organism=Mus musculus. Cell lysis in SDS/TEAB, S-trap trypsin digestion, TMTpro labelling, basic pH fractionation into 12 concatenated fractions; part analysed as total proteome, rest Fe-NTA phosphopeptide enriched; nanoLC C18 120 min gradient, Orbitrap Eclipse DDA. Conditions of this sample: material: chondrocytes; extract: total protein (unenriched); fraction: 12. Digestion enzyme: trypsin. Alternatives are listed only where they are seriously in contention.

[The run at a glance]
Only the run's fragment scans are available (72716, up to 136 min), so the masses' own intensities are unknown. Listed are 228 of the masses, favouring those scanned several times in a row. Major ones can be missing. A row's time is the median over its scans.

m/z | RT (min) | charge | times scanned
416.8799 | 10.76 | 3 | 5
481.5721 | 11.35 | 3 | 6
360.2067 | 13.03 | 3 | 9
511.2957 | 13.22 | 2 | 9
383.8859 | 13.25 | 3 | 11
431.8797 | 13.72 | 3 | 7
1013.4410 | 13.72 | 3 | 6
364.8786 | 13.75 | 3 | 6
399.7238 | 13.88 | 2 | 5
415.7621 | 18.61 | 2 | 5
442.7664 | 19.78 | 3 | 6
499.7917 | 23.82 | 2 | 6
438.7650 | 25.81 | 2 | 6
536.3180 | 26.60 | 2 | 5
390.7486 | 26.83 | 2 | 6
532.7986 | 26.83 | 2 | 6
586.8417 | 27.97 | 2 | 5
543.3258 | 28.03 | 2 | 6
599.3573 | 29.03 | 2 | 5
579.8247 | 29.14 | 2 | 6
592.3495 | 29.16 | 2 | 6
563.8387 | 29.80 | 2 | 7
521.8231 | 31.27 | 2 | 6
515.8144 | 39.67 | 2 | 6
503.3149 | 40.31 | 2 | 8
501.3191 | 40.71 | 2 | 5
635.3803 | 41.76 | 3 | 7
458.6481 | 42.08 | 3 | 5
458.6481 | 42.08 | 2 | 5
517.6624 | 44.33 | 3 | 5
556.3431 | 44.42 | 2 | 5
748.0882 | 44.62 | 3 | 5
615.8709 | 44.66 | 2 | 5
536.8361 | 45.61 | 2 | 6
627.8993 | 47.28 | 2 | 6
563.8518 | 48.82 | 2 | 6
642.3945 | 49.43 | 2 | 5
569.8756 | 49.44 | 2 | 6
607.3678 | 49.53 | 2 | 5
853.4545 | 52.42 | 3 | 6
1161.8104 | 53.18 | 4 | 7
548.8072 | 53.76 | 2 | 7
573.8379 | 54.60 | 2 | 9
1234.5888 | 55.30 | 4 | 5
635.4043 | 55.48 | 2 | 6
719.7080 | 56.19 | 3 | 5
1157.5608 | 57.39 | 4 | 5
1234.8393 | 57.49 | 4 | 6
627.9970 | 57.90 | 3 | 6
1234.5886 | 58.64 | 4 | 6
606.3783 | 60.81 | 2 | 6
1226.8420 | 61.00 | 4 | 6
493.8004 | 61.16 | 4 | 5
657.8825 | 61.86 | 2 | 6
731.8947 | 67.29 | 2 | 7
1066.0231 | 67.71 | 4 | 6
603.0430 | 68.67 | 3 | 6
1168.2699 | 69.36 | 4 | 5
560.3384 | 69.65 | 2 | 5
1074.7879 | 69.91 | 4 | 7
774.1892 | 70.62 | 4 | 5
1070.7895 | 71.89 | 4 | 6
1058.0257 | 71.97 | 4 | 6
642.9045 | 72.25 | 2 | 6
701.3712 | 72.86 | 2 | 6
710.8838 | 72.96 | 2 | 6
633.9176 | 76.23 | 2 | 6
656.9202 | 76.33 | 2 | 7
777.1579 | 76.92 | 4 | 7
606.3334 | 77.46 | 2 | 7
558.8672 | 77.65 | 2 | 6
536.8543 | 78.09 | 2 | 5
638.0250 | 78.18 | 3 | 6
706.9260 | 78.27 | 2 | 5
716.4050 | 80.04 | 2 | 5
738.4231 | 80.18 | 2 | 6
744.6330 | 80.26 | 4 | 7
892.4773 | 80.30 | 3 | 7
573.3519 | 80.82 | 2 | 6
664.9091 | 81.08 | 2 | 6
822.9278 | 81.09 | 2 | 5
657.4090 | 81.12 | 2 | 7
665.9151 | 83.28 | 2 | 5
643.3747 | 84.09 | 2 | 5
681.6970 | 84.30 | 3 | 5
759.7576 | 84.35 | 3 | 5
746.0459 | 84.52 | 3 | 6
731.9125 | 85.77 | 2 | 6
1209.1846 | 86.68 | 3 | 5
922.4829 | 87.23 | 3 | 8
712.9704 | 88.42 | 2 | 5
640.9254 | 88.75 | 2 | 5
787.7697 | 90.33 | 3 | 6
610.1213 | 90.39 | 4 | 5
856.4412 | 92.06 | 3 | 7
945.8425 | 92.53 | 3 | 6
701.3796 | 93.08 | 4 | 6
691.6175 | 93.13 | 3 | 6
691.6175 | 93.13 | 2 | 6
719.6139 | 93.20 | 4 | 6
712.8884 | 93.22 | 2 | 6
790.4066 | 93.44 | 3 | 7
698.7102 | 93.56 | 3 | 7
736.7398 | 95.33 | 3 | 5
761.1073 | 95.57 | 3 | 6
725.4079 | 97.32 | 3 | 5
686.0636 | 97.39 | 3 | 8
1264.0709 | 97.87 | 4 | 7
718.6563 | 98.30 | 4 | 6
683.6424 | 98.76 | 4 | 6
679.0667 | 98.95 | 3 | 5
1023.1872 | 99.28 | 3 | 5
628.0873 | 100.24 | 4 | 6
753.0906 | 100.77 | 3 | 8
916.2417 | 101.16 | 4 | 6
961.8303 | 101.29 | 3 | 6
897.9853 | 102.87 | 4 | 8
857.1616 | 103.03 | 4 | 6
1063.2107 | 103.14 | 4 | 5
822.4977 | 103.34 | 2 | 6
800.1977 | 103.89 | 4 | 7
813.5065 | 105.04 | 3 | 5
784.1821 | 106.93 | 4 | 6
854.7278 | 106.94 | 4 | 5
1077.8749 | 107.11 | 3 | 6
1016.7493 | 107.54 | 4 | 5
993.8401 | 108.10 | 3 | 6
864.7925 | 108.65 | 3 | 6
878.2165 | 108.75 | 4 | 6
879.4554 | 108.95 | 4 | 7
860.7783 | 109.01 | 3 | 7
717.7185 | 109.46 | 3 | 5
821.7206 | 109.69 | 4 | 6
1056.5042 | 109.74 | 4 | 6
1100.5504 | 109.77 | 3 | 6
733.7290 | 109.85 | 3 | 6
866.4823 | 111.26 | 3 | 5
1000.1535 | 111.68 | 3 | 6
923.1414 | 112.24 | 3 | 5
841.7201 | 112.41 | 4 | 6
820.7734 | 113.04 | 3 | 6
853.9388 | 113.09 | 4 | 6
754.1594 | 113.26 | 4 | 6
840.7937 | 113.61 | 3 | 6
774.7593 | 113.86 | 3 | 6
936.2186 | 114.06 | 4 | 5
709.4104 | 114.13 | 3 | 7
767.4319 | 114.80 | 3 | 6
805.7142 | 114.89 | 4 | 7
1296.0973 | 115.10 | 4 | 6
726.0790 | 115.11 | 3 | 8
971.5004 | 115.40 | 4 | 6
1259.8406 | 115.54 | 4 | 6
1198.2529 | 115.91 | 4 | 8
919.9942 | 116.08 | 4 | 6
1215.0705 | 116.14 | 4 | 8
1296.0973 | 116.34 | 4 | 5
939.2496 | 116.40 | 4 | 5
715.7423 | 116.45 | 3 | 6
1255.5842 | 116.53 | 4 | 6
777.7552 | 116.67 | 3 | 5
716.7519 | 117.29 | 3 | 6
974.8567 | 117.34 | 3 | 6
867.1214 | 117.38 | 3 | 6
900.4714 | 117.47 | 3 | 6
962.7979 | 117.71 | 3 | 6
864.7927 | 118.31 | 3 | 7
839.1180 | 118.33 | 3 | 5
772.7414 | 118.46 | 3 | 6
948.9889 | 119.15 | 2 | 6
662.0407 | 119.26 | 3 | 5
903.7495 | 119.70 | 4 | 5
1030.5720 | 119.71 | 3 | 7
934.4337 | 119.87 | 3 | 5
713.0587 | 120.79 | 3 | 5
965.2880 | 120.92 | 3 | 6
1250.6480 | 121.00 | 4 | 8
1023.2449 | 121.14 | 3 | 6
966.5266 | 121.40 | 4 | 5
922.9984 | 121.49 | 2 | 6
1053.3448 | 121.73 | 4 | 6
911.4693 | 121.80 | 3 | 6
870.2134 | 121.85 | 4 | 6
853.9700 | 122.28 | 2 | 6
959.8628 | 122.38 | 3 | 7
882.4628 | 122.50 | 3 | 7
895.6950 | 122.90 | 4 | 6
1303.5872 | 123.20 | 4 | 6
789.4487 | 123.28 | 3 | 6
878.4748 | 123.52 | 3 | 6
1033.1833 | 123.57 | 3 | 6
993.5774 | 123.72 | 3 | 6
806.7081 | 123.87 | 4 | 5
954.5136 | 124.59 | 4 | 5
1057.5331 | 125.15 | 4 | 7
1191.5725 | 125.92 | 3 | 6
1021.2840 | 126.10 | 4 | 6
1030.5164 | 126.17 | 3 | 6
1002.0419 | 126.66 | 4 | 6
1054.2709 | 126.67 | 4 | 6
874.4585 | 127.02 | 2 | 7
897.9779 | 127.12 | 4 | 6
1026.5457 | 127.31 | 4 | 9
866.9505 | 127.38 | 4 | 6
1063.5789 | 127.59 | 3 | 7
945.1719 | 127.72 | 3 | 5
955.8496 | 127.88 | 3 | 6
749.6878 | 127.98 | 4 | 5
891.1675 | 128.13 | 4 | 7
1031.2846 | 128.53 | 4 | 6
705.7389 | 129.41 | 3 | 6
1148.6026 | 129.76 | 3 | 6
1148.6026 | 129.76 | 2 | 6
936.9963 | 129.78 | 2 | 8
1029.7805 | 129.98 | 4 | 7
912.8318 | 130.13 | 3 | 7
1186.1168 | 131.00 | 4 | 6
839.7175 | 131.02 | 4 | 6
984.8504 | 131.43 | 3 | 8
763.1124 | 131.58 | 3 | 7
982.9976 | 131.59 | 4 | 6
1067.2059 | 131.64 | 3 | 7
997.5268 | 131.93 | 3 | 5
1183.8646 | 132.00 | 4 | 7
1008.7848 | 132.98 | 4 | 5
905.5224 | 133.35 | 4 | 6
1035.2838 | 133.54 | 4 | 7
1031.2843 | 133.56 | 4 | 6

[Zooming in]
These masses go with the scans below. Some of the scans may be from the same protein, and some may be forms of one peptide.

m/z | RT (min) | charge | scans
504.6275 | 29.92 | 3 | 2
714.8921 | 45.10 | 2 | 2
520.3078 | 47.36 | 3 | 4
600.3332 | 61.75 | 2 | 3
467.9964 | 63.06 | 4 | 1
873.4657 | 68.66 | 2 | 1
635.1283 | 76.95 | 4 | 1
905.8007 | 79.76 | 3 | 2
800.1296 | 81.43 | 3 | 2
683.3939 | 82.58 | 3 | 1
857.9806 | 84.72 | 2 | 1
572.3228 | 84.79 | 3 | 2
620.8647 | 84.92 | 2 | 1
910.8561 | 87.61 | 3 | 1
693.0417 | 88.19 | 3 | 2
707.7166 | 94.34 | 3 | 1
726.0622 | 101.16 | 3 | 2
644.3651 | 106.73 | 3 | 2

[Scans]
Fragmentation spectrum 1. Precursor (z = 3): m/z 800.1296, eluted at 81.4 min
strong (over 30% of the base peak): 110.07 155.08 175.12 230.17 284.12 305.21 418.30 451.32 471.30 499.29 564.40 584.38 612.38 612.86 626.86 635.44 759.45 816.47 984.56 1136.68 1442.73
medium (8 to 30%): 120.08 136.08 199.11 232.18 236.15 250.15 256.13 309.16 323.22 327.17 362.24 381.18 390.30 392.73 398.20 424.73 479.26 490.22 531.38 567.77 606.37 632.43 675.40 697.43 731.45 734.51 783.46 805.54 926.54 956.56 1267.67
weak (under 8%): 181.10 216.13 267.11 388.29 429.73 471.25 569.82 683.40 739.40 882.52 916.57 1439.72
Proposed peptides:
  [+304.2071]-GHLFGPAPGEPTQAVAIK[+304.2071] (almost certain)
Peak assignments:
110.07  H immonium
120.08  F immonium
155.08  int(GP)
181.10  int(PT-H2O)
199.11  int(PT)
250.15  b2++
284.12  int(PGE)
305.21  whole tag
309.16  int(PTQ-H2O)
327.17  int(PTQ)
362.24  b1
381.18  int(PGEP)
398.20  int(PTQA)
451.32  y1
471.30  a2
499.29  b2
564.40  y2
569.82  b9++
584.38  a3
612.38  b3
635.44  y3
731.45  a4
734.51  y4
759.45  b4
805.54  y5
816.47  b5
916.57  y6-NH3
956.56  a7
984.56  b7
1267.67  b10
Looks chimeric with: [+304.2071]-ISM[+15.9949]SHEEEPLGTAGPLALAR/3 at m/z 800.42, with y1 175.12, y7 697.43, b4 739.40, y10 926.54, y12 1136.68

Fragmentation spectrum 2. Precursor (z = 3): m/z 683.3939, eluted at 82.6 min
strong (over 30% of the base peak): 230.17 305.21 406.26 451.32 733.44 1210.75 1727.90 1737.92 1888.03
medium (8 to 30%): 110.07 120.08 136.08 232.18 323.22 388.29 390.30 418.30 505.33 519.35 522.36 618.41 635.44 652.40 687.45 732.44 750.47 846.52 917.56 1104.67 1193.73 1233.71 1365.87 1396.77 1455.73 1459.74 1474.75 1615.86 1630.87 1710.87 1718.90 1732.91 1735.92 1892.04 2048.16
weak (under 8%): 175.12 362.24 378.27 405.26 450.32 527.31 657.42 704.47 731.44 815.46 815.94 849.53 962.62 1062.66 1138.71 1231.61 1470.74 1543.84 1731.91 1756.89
Proposed peptides:
  [+304.2071]-LSFYETGEIPRK[+304.2071] (almost certain)
Peak assignments:
120.08  F immonium
136.08  Y immonium
305.21  whole tag
390.30  a1
418.30  b1
451.32  y1
505.33  b2
652.40  b3
687.45  y3-NH3
704.47  y3
815.46  b4
815.94  y11++
1104.67  y7
1231.61  b8
1233.71  y8
1396.77  y9
1543.84  y10
1630.87  y11
2048.16  parent

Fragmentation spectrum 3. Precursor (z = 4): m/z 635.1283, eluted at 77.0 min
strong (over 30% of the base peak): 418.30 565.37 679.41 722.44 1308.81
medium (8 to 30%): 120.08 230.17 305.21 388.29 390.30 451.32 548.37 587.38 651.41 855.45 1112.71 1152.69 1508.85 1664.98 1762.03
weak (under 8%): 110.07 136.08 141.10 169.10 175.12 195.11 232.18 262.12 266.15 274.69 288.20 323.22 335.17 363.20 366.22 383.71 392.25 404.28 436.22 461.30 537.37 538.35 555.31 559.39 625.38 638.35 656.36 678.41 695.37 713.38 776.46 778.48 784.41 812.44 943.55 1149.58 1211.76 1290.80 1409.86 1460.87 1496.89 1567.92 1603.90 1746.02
Proposed peptides:
  [+304.2071]-LFNPPPASTPGK[+304.2071]PSSK[+304.2071] (almost certain)
Peak assignments:
120.08  F immonium
141.10  int(PA-CO)
169.10  int(PA)
195.11  int(PP)
262.12  int(FN)
266.15  int(PPA)
305.21  whole tag
363.20  int(PPPA)
390.30  a1
418.30  b1
451.32  y1
537.37  a2
538.35  y2
565.37  b2
587.38  int(PGK[+304.2071])
625.38  y3
651.41  a3
679.41  b3
722.44  y4
776.46  b4
1211.76  y6
1290.80  y7-H2O
1308.81  y7
1409.86  y8
1496.89  y9
1567.92  y10
1664.98  y11
1762.03  y12

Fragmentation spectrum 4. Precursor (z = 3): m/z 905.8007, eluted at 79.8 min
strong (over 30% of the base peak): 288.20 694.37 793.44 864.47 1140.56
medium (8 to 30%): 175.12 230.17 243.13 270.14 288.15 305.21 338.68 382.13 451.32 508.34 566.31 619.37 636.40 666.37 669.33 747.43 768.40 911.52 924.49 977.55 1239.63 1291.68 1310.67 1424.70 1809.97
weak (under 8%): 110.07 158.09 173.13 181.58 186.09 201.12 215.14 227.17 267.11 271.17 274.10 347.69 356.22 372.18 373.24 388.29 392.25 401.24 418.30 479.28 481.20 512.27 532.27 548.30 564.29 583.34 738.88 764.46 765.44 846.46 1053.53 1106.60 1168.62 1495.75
Proposed peptides:
  [+304.2071]-SSSQVALENANAVSEGVVHEDLR (almost certain)
Peak assignments:
110.07  H immonium
158.09  y1-NH3
175.12  y1
186.09  int(NA)
215.14  int(LE-CO)
243.13  int(LE)
267.11  int(HE)
274.10  int(SEG)
288.20  y2
305.21  whole tag
382.13  int(HED)
392.25  b1
479.28  b2
481.20  int(VHED)
532.27  y4
548.30  b3-H2O
566.31  b3
666.37  a4
669.33  y5
694.37  b4
765.44  a5
768.40  y6
793.44  b5
846.46  b6-H2O
864.47  b6
924.49  y8
977.55  b7
1053.53  y9
1106.60  b8
1140.56  y10
1239.63  y11
1291.68  b10
1310.67  y12
1424.70  y13
1495.75  y14

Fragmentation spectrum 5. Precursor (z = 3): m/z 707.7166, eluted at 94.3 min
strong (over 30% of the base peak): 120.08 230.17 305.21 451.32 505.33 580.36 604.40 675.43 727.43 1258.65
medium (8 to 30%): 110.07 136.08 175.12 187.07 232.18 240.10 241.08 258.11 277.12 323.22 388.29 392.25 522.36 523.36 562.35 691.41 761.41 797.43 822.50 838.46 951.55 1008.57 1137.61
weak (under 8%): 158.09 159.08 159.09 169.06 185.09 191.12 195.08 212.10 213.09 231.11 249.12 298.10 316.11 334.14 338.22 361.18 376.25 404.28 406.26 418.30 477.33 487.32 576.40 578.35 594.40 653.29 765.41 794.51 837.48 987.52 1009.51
Proposed peptides:
  [+304.2071]-SLVAFEGEEQFEK[+304.2071] (almost certain)
Peak assignments:
120.08  F immonium
159.08  int(EG-CO)
169.06  int(EG-H2O)
187.07  int(EG)
240.10  int(EQ-H2O)
249.12  int(FE-CO)
258.11  int(EQ)
277.12  int(FE)
298.10  int(EGE-H2O)
305.21  whole tag
316.11  int(EGE)
334.14  int(FEG)
392.25  b1
451.32  y1
477.33  a2
487.32  b2-H2O
505.33  b2
562.35  y2-H2O
576.40  a3
580.36  y2
604.40  b3
675.43  b4
727.43  y3
794.51  a5
822.50  b5
837.48  y4-H2O
838.46  y4-NH3
951.55  b6
1008.57  b7
1137.61  b8

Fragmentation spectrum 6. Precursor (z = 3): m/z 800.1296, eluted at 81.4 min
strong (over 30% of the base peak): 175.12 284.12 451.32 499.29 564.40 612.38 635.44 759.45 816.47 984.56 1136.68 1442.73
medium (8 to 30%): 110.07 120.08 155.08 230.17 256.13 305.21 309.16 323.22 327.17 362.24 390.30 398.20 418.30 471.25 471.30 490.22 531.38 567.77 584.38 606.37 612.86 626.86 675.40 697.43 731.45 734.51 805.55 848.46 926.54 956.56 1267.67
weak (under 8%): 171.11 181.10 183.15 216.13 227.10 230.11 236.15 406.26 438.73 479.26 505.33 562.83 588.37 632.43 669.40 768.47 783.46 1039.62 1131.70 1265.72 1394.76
The same precursor as scan 1 and at about the same time. Recurring here: scan 1's b5, b7, b10, y1, y2, y3, y4 and y5.
Proposed peptides:
  [+304.2071]-GHLFGPAPGEPTQAVAIK[+304.2071] (almost certain)
Peak assignments:
110.07  H immonium
120.08  F immonium
155.08  int(GP)
171.11  int(AV)
227.10  int(EP)
230.11  int(TQ)
284.12  int(PGE)
305.21  whole tag
309.16  int(PTQ-H2O)
327.17  int(PTQ)
362.24  b1
398.20  int(PTQA)
451.32  y1
471.30  a2
499.29  b2
564.40  y2
584.38  a3
612.38  b3
635.44  y3
731.45  a4
734.51  y4
759.45  b4
805.55  y5
816.47  b5
956.56  a7
984.56  b7
1131.70  y8
1267.67  b10
Looks chimeric with: [+304.2071]-ISM[+15.9949]SHEEEPLGTAGPLALAR/3 at m/z 800.42, with y1 175.12, b2 505.33, y7 697.43, y8 768.47, y10 926.54, y11 1039.62, y12 1136.68, y13 1265.72, y14 1394.76

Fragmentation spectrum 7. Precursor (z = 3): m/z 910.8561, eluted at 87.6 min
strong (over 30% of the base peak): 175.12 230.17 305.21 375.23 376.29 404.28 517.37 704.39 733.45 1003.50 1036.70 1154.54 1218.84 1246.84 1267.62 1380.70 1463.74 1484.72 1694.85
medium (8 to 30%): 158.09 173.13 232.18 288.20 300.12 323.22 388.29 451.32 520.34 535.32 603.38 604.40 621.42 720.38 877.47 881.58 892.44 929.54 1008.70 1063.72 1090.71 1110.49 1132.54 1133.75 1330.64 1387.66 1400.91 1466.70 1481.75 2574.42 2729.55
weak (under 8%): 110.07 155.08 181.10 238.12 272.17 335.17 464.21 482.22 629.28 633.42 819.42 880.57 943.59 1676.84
Proposed peptides:
  [+304.2071]-VISK[+304.2071]PLPGPTEPSDTLDSIR (almost certain)
Peak assignments:
155.08  int(PG)
158.09  y1-NH3
175.12  y1
288.20  y2
300.12  int(PSD)
305.21  whole tag
375.23  y3
376.29  a1
404.28  b1
482.22  int(PGPTE)
517.37  b2
520.34  int(SK[+304.2071])
604.40  b3
629.28  int(PSDTLD)
633.42  int(ISK[+304.2071])
704.39  y6
819.42  y7
1003.50  y9
1008.70  a4
1036.70  b4
1132.54  y10
1133.75  b5
1218.84  a6
1246.84  b6
1330.64  y12
1387.66  y13
1400.91  b8
1466.70  y14-H2O
1484.72  y14
1676.84  y16-H2O
1694.85  y16

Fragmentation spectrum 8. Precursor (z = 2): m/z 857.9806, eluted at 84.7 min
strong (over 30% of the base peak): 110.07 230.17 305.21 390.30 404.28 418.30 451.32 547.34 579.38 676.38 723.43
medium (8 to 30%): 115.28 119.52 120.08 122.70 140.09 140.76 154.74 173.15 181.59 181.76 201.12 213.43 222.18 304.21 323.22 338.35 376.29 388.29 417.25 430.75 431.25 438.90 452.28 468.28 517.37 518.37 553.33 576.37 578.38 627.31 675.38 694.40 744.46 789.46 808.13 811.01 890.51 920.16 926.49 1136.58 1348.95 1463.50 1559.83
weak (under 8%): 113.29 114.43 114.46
Proposed peptides:
  [+304.2071]-LEEITMDGAK[+304.2071] (almost certain)
Peak assignments:
305.21  whole tag
390.30  a1
418.30  b1
451.32  y1
547.34  b2
579.38  y3
676.38  b3
694.40  y4
789.46  b4
890.51  b5
926.49  y6
1136.58  b7

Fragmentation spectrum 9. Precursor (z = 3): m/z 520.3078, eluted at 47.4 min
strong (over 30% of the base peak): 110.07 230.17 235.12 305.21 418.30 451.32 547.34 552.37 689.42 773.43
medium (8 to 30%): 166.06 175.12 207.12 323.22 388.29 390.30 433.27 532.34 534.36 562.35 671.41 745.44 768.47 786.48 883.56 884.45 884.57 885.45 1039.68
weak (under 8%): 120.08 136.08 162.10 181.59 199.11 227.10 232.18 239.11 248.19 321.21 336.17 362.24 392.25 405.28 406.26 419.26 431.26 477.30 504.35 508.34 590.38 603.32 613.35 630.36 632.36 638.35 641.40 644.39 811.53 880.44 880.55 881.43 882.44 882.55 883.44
Proposed peptides:
  [+304.2071]-LEPEPHTK[+304.2071] (almost certain)
Peak assignments:
110.07  H immonium
199.11  int(EP-CO)
207.12  int(PH-CO)
227.10  int(EP)
235.12  int(PH)
239.11  int(HT)
305.21  whole tag
336.17  int(PHT)
390.30  a1
418.30  b1
451.32  y1
534.36  y2-H2O
547.34  b2
552.37  y2
644.39  b3
671.41  y3-H2O
689.42  y3
745.44  a4
768.47  y4-H2O
773.43  b4
786.48  y4

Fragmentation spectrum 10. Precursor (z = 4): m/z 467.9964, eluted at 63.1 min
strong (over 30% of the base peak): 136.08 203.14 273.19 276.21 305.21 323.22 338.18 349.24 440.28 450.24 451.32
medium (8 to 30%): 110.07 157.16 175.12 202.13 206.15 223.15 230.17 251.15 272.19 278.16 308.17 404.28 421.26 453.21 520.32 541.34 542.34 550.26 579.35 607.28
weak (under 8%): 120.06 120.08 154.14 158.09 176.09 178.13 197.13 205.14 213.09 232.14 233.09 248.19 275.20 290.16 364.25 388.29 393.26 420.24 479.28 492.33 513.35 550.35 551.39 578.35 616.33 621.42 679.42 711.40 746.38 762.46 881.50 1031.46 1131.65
Proposed peptides:
  [+304.2071]-HIGLVYSGMGPDYR (highly likely)
Peak assignments:
110.07  H immonium
136.08  Y immonium
158.09  y1-NH3
175.12  y1
305.21  whole tag
338.18  y2
453.21  y3
550.26  y4
607.28  y5
1131.65  b8

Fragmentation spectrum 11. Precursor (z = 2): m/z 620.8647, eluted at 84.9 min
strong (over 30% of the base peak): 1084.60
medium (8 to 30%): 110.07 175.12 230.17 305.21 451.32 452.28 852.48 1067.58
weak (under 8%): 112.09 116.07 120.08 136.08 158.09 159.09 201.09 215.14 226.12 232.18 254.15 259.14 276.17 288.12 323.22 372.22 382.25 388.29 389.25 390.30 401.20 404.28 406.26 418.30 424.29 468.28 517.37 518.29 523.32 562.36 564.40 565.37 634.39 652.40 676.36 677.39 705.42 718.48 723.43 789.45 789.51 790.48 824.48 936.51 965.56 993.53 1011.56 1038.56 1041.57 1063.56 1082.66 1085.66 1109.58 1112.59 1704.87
Proposed peptides:
  [+304.2071]-FLSAELTR (almost certain)
Peak assignments:
112.09  R-NH3 immonium
120.08  F immonium
158.09  y1-NH3
175.12  y1
259.14  y2-NH3
276.17  y2
288.12  int(SAE)
305.21  whole tag
372.22  y3-NH3
389.25  y3
401.20  int(LSAE)
424.29  a1
452.28  b1
518.29  y4
565.37  b2
634.39  b3-H2O
652.40  b3
676.36  y6
705.42  b4-H2O
723.43  b4
789.45  y7
824.48  a5
852.48  b5
965.56  b6

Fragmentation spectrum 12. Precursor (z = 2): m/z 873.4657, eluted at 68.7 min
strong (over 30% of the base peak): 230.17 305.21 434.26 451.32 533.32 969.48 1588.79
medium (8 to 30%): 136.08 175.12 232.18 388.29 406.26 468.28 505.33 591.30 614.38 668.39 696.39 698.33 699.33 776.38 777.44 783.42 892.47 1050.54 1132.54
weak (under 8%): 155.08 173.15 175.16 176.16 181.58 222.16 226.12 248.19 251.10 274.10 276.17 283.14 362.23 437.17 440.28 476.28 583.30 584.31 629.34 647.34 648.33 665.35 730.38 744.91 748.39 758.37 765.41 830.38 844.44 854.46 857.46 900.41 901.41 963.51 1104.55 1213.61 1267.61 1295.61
Proposed peptides:
  [+304.2071]-EVYSADYYK[+304.2071] (almost certain)
Peak assignments:
136.08  Y immonium
251.10  int(YS)
274.10  int(SAD)
305.21  whole tag
406.26  a1
434.26  b1
437.17  int(YSAD)
451.32  y1
505.33  a2
533.32  b2
614.38  y2
648.33  y8-NH3++
668.39  a3
696.39  b3
765.41  b4-H2O
777.44  y3
783.42  b4
854.46  b5
892.47  y4
963.51  y5
969.48  b6
1050.54  y6
1104.55  a7
1132.54  b7
1213.61  y7
1267.61  a8
1295.61  b8

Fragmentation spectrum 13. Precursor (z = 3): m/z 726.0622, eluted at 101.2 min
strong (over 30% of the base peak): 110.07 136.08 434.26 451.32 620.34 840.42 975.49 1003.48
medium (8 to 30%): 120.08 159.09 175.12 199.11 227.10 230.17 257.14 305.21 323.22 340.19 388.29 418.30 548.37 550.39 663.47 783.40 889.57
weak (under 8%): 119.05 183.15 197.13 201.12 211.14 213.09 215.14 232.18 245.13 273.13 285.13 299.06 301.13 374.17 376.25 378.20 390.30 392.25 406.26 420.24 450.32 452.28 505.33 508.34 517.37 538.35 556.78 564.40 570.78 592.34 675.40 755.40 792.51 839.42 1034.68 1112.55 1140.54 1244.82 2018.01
Proposed peptides:
  [+304.2071]-EWYGYHFPELVK[+304.2071] (almost certain)
Peak assignments:
110.07  H immonium
120.08  F immonium
136.08  Y immonium
159.09  W immonium
199.11  int(PE-CO)
227.10  int(PE)
245.13  int(FP)
257.14  int(HF-CO)
273.13  int(YH-CO)
285.13  int(HF)
301.13  int(YH)
305.21  whole tag
340.19  int(PEL)
374.17  int(FPE)
406.26  a1
434.26  b1
451.32  y1
550.39  y2
570.78  b6++
592.34  a2
620.34  b2
663.47  y3
755.40  a3
783.40  b3
792.51  y4
840.42  b4
889.57  y5
975.49  a5
1003.48  b5
1112.55  a6
1140.54  b6

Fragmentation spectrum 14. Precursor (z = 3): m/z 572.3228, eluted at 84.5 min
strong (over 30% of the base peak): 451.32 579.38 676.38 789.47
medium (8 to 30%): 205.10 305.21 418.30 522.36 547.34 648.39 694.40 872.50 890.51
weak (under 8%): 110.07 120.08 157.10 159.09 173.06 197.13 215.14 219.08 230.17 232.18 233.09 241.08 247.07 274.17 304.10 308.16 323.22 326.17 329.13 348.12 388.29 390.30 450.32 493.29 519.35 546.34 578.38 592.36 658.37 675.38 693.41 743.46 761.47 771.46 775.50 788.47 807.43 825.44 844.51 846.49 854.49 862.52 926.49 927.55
Same neutral mass as scan 8, at another charge and at about the same time. Shared peaks include scan 8's b2, b3, b4, b5, y1, y3, y4 and y6.
Proposed peptides:
  [+304.2071]-LEEITMDGAK[+304.2071] (almost certain)
Peak assignments:
173.06  int(DG)
197.13  int(IT-H2O)
205.10  int(TM-CO)
215.14  int(IT)
219.08  int(MD-CO)
233.09  int(TM)
247.07  int(MD)
304.10  int(MDG)
305.21  whole tag
348.12  int(TMD)
390.30  a1
418.30  b1
451.32  y1
519.35  a2
522.36  y2
547.34  b2
579.38  y3
648.39  a3
658.37  b3-H2O
676.38  b3
694.40  y4
761.47  a4
771.46  b4-H2O
789.47  b4
807.43  y5-H2O
825.44  y5
862.52  a5
872.50  b5-H2O
890.51  b5
926.49  y6

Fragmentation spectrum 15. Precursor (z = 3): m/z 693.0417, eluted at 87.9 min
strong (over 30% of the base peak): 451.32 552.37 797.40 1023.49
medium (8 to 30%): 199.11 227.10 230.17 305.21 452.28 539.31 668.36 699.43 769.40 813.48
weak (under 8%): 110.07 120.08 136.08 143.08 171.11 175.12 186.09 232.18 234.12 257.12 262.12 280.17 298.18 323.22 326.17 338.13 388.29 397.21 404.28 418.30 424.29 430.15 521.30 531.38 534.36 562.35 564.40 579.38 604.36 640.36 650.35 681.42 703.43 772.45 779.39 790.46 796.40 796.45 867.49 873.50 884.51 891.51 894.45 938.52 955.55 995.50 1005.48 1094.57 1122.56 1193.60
Proposed peptides:
  [+304.2071]-FSEEPEVAANFTK[+304.2071] (almost certain)
Peak assignments:
120.08  F immonium
143.08  int(AA)
171.11  int(VA)
186.09  int(AN)
199.11  int(EP-CO)
227.10  int(EP)
234.12  int(NF-CO)
257.12  int(AAN)
262.12  int(NF)
305.21  whole tag
326.17  int(PEV)
397.21  int(PEVA)
424.29  a1
451.32  y1
452.28  b1
521.30  b2-H2O
534.36  y2-H2O
539.31  b2
552.37  y2
640.36  a3
650.35  b3-H2O
668.36  b3
681.42  y3-H2O
699.43  y3
769.40  a4
779.39  b4-H2O
796.45  y4-NH3
797.40  b4
813.48  y4
867.49  y5-NH3
884.51  y5
894.45  b5
938.52  y6-NH3
955.55  y6
995.50  a6
1005.48  b6-H2O
1023.49  b6
1094.57  a7
1122.56  b7
1193.60  b8

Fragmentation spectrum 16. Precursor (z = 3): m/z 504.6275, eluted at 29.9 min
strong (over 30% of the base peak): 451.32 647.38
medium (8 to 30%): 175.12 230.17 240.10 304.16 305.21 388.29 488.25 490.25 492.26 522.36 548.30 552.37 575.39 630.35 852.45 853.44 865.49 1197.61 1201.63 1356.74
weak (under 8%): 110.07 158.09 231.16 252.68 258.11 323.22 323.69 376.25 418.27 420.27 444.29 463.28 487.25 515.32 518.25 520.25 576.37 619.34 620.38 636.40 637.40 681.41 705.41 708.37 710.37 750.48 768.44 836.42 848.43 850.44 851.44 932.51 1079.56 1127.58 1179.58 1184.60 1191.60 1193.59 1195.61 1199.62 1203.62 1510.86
Proposed peptides:
  [+304.2071]-RADPSETK[+304.2071] (almost certain)
Peak assignments:
231.16  b1++
305.21  whole tag
451.32  y1
515.32  b2-NH3
552.37  y2
630.35  b3-NH3
647.38  b3
681.41  y3
768.44  y4
865.49  y5

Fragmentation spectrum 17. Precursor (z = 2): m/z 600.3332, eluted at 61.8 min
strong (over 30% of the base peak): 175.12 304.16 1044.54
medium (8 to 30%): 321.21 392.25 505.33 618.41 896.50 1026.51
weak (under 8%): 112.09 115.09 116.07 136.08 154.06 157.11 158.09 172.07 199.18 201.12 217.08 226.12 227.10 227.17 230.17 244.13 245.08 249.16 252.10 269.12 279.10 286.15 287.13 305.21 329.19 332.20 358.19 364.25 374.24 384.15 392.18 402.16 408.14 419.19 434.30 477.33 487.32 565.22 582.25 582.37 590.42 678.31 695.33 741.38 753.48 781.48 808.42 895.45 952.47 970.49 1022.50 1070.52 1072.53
Proposed peptides:
  [+304.2071]-SILYDER (almost certain)
Peak assignments:
112.09  R-NH3 immonium
136.08  Y immonium
157.11  y1-H2O
158.09  y1-NH3
175.12  y1
199.18  int(IL-CO)
217.08  int(DE-CO)
227.17  int(IL)
245.08  int(DE)
279.10  int(YD)
286.15  y2-H2O
287.13  y2-NH3
304.16  y2
305.21  whole tag
364.25  a1
392.18  int(LYD)
392.25  b1
402.16  y3-NH3
408.14  int(YDE)
419.19  y3
477.33  a2
487.32  b2-H2O
505.33  b2
565.22  y4-NH3
582.25  y4
590.42  a3
618.41  b3
678.31  y5-NH3
695.33  y5
753.48  a4
781.48  b4
808.42  y6
896.50  b5

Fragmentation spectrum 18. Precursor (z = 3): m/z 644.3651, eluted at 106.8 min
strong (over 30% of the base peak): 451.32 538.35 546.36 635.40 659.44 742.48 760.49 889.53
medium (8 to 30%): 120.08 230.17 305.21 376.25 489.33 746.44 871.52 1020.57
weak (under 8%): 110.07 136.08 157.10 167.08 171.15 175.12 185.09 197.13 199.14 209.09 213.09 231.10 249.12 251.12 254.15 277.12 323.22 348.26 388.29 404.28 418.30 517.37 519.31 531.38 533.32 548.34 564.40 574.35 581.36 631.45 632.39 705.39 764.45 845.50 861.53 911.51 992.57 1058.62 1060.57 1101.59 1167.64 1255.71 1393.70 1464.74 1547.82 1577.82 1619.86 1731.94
Proposed peptides:
  [+304.2071]-ALGITEMFEPSK[+304.2071] (almost certain)
Peak assignments:
120.08  F immonium
157.10  int(PS-CO)
167.08  int(PS-H2O)
185.09  int(PS)
213.09  int(TE-H2O)
231.10  int(TE)
249.12  int(FE-CO)
277.12  int(FE)
305.21  whole tag
348.26  a1
376.25  b1
451.32  y1
489.33  b2
538.35  y2
546.36  b3
631.45  a4
635.40  y3
659.44  b4
742.48  b5-H2O
746.44  y4-H2O
760.49  b5
764.45  y4
861.53  a6
871.52  b6-H2O
889.53  b6
911.51  y5
992.57  a7
1020.57  b7
1167.64  b8

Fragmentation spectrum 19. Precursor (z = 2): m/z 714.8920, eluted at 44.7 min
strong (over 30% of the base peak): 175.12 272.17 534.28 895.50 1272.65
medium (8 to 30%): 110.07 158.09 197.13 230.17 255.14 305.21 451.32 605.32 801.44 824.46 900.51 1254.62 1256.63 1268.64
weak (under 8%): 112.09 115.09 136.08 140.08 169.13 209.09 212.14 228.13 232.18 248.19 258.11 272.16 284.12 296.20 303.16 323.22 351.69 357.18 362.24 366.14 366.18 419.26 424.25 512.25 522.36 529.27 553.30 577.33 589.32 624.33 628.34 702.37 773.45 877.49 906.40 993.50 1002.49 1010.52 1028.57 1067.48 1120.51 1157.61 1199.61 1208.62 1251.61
Proposed peptides:
  [+304.2071]-NDAPVVQEPR (almost certain)
Peak assignments:
112.09  R-NH3 immonium
158.09  y1-NH3
169.13  int(PV-CO)
175.12  y1
197.13  int(PV)
228.13  int(VQ)
255.14  y2-NH3
258.11  int(QE)
272.17  y2
284.12  int(DAP)
296.20  int(PVV)
305.21  whole tag
357.18  int(VQE)
419.26  b1
424.25  int(PVVQ)
512.25  y4-NH3
529.27  y4
534.28  b2
553.30  int(PVVQE)
577.33  a3
605.32  b3
628.34  y5
702.37  b4
773.45  a5
801.44  b5
824.46  y7
877.49  y8-H2O
895.50  y8
900.51  b6
993.50  y9-NH3
1010.52  y9
1028.57  b7
1157.61  b8

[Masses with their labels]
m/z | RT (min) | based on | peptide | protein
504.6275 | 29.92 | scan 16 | [+304.2071]-RADPSETK[+304.2071] | Smtn
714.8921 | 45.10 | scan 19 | [+304.2071]-NDAPVVQEPR | Ror2 (or a close relative)
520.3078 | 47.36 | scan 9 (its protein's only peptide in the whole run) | [+304.2071]-LEPEPHTK[+304.2071] | Stx18 (rests on one peptide)
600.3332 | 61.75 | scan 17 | [+304.2071]-SILYDER | Psma2
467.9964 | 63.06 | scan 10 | [+304.2071]-HIGLVYSGMGPDYR | Psma2
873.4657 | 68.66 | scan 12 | [+304.2071]-EVYSADYYK[+304.2071] | Ror2
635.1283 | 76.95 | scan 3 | [+304.2071]-LFNPPPASTPGK[+304.2071]PSSK[+304.2071] | Tapt1
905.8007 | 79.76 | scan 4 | [+304.2071]-SSSQVALENANAVSEGVVHEDLR | Nop56
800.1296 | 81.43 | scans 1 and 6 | [+304.2071]-GHLFGPAPGEPTQAVAIK[+304.2071] | Ror2
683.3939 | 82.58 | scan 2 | [+304.2071]-LSFYETGEIPRK[+304.2071] | Nop56
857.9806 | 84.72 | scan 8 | [+304.2071]-LEEITMDGAK[+304.2071] | Nop56
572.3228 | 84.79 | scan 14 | [+304.2071]-LEEITMDGAK[+304.2071] | Nop56
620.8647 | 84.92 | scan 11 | [+304.2071]-FLSAELTR | Tapt1
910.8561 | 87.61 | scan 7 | [+304.2071]-VISK[+304.2071]PLPGPTEPSDTLDSIR | Smtn
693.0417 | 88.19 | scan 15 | [+304.2071]-FSEEPEVAANFTK[+304.2071] | Nop56
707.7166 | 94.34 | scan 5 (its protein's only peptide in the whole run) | [+304.2071]-SLVAFEGEEQFEK[+304.2071] | Nsd2 (rests on one peptide)
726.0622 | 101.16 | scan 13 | [+304.2071]-EWYGYHFPELVK[+304.2071] | Nop56
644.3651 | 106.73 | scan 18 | [+304.2071]-ALGITEMFEPSK[+304.2071] | Serpine2

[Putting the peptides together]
- Scans 1, 6, 12 and 19: 3 peptides of Tyrosine-protein kinase transmembrane receptor ROR2 (Ror2, Q9Z138). These scans cover residues 98-107, 490-507 and 639-647 of its 944 residues. 1 of the peptides could also come from a close relative.
- Scans 2, 4, 8, 13, 14 and 15: 5 peptides of Nucleolar protein 56 (Nop56, Q9D6Z1). These scans cover residues 55-77, 191-202, 231-240, 405-416 and 553-565 of its 580 residues.
- Scans 3 and 11: 2 peptides of Transmembrane anterior posterior transformation protein 1 (Tapt1, Q4VBD2). These scans cover residues 70-77 and 464-479 of its 564 residues.
- Scans 7 and 16: 2 peptides of Smoothelin (Smtn, Q921U8). These scans cover residues 261-280 and 287-294 of its 923 residues.
- Scans 10 and 17: 2 peptides of Proteasome subunit alpha type-2 (Psma2, P49722). These scans cover residues 54-60 and 71-84 of its 234 residues.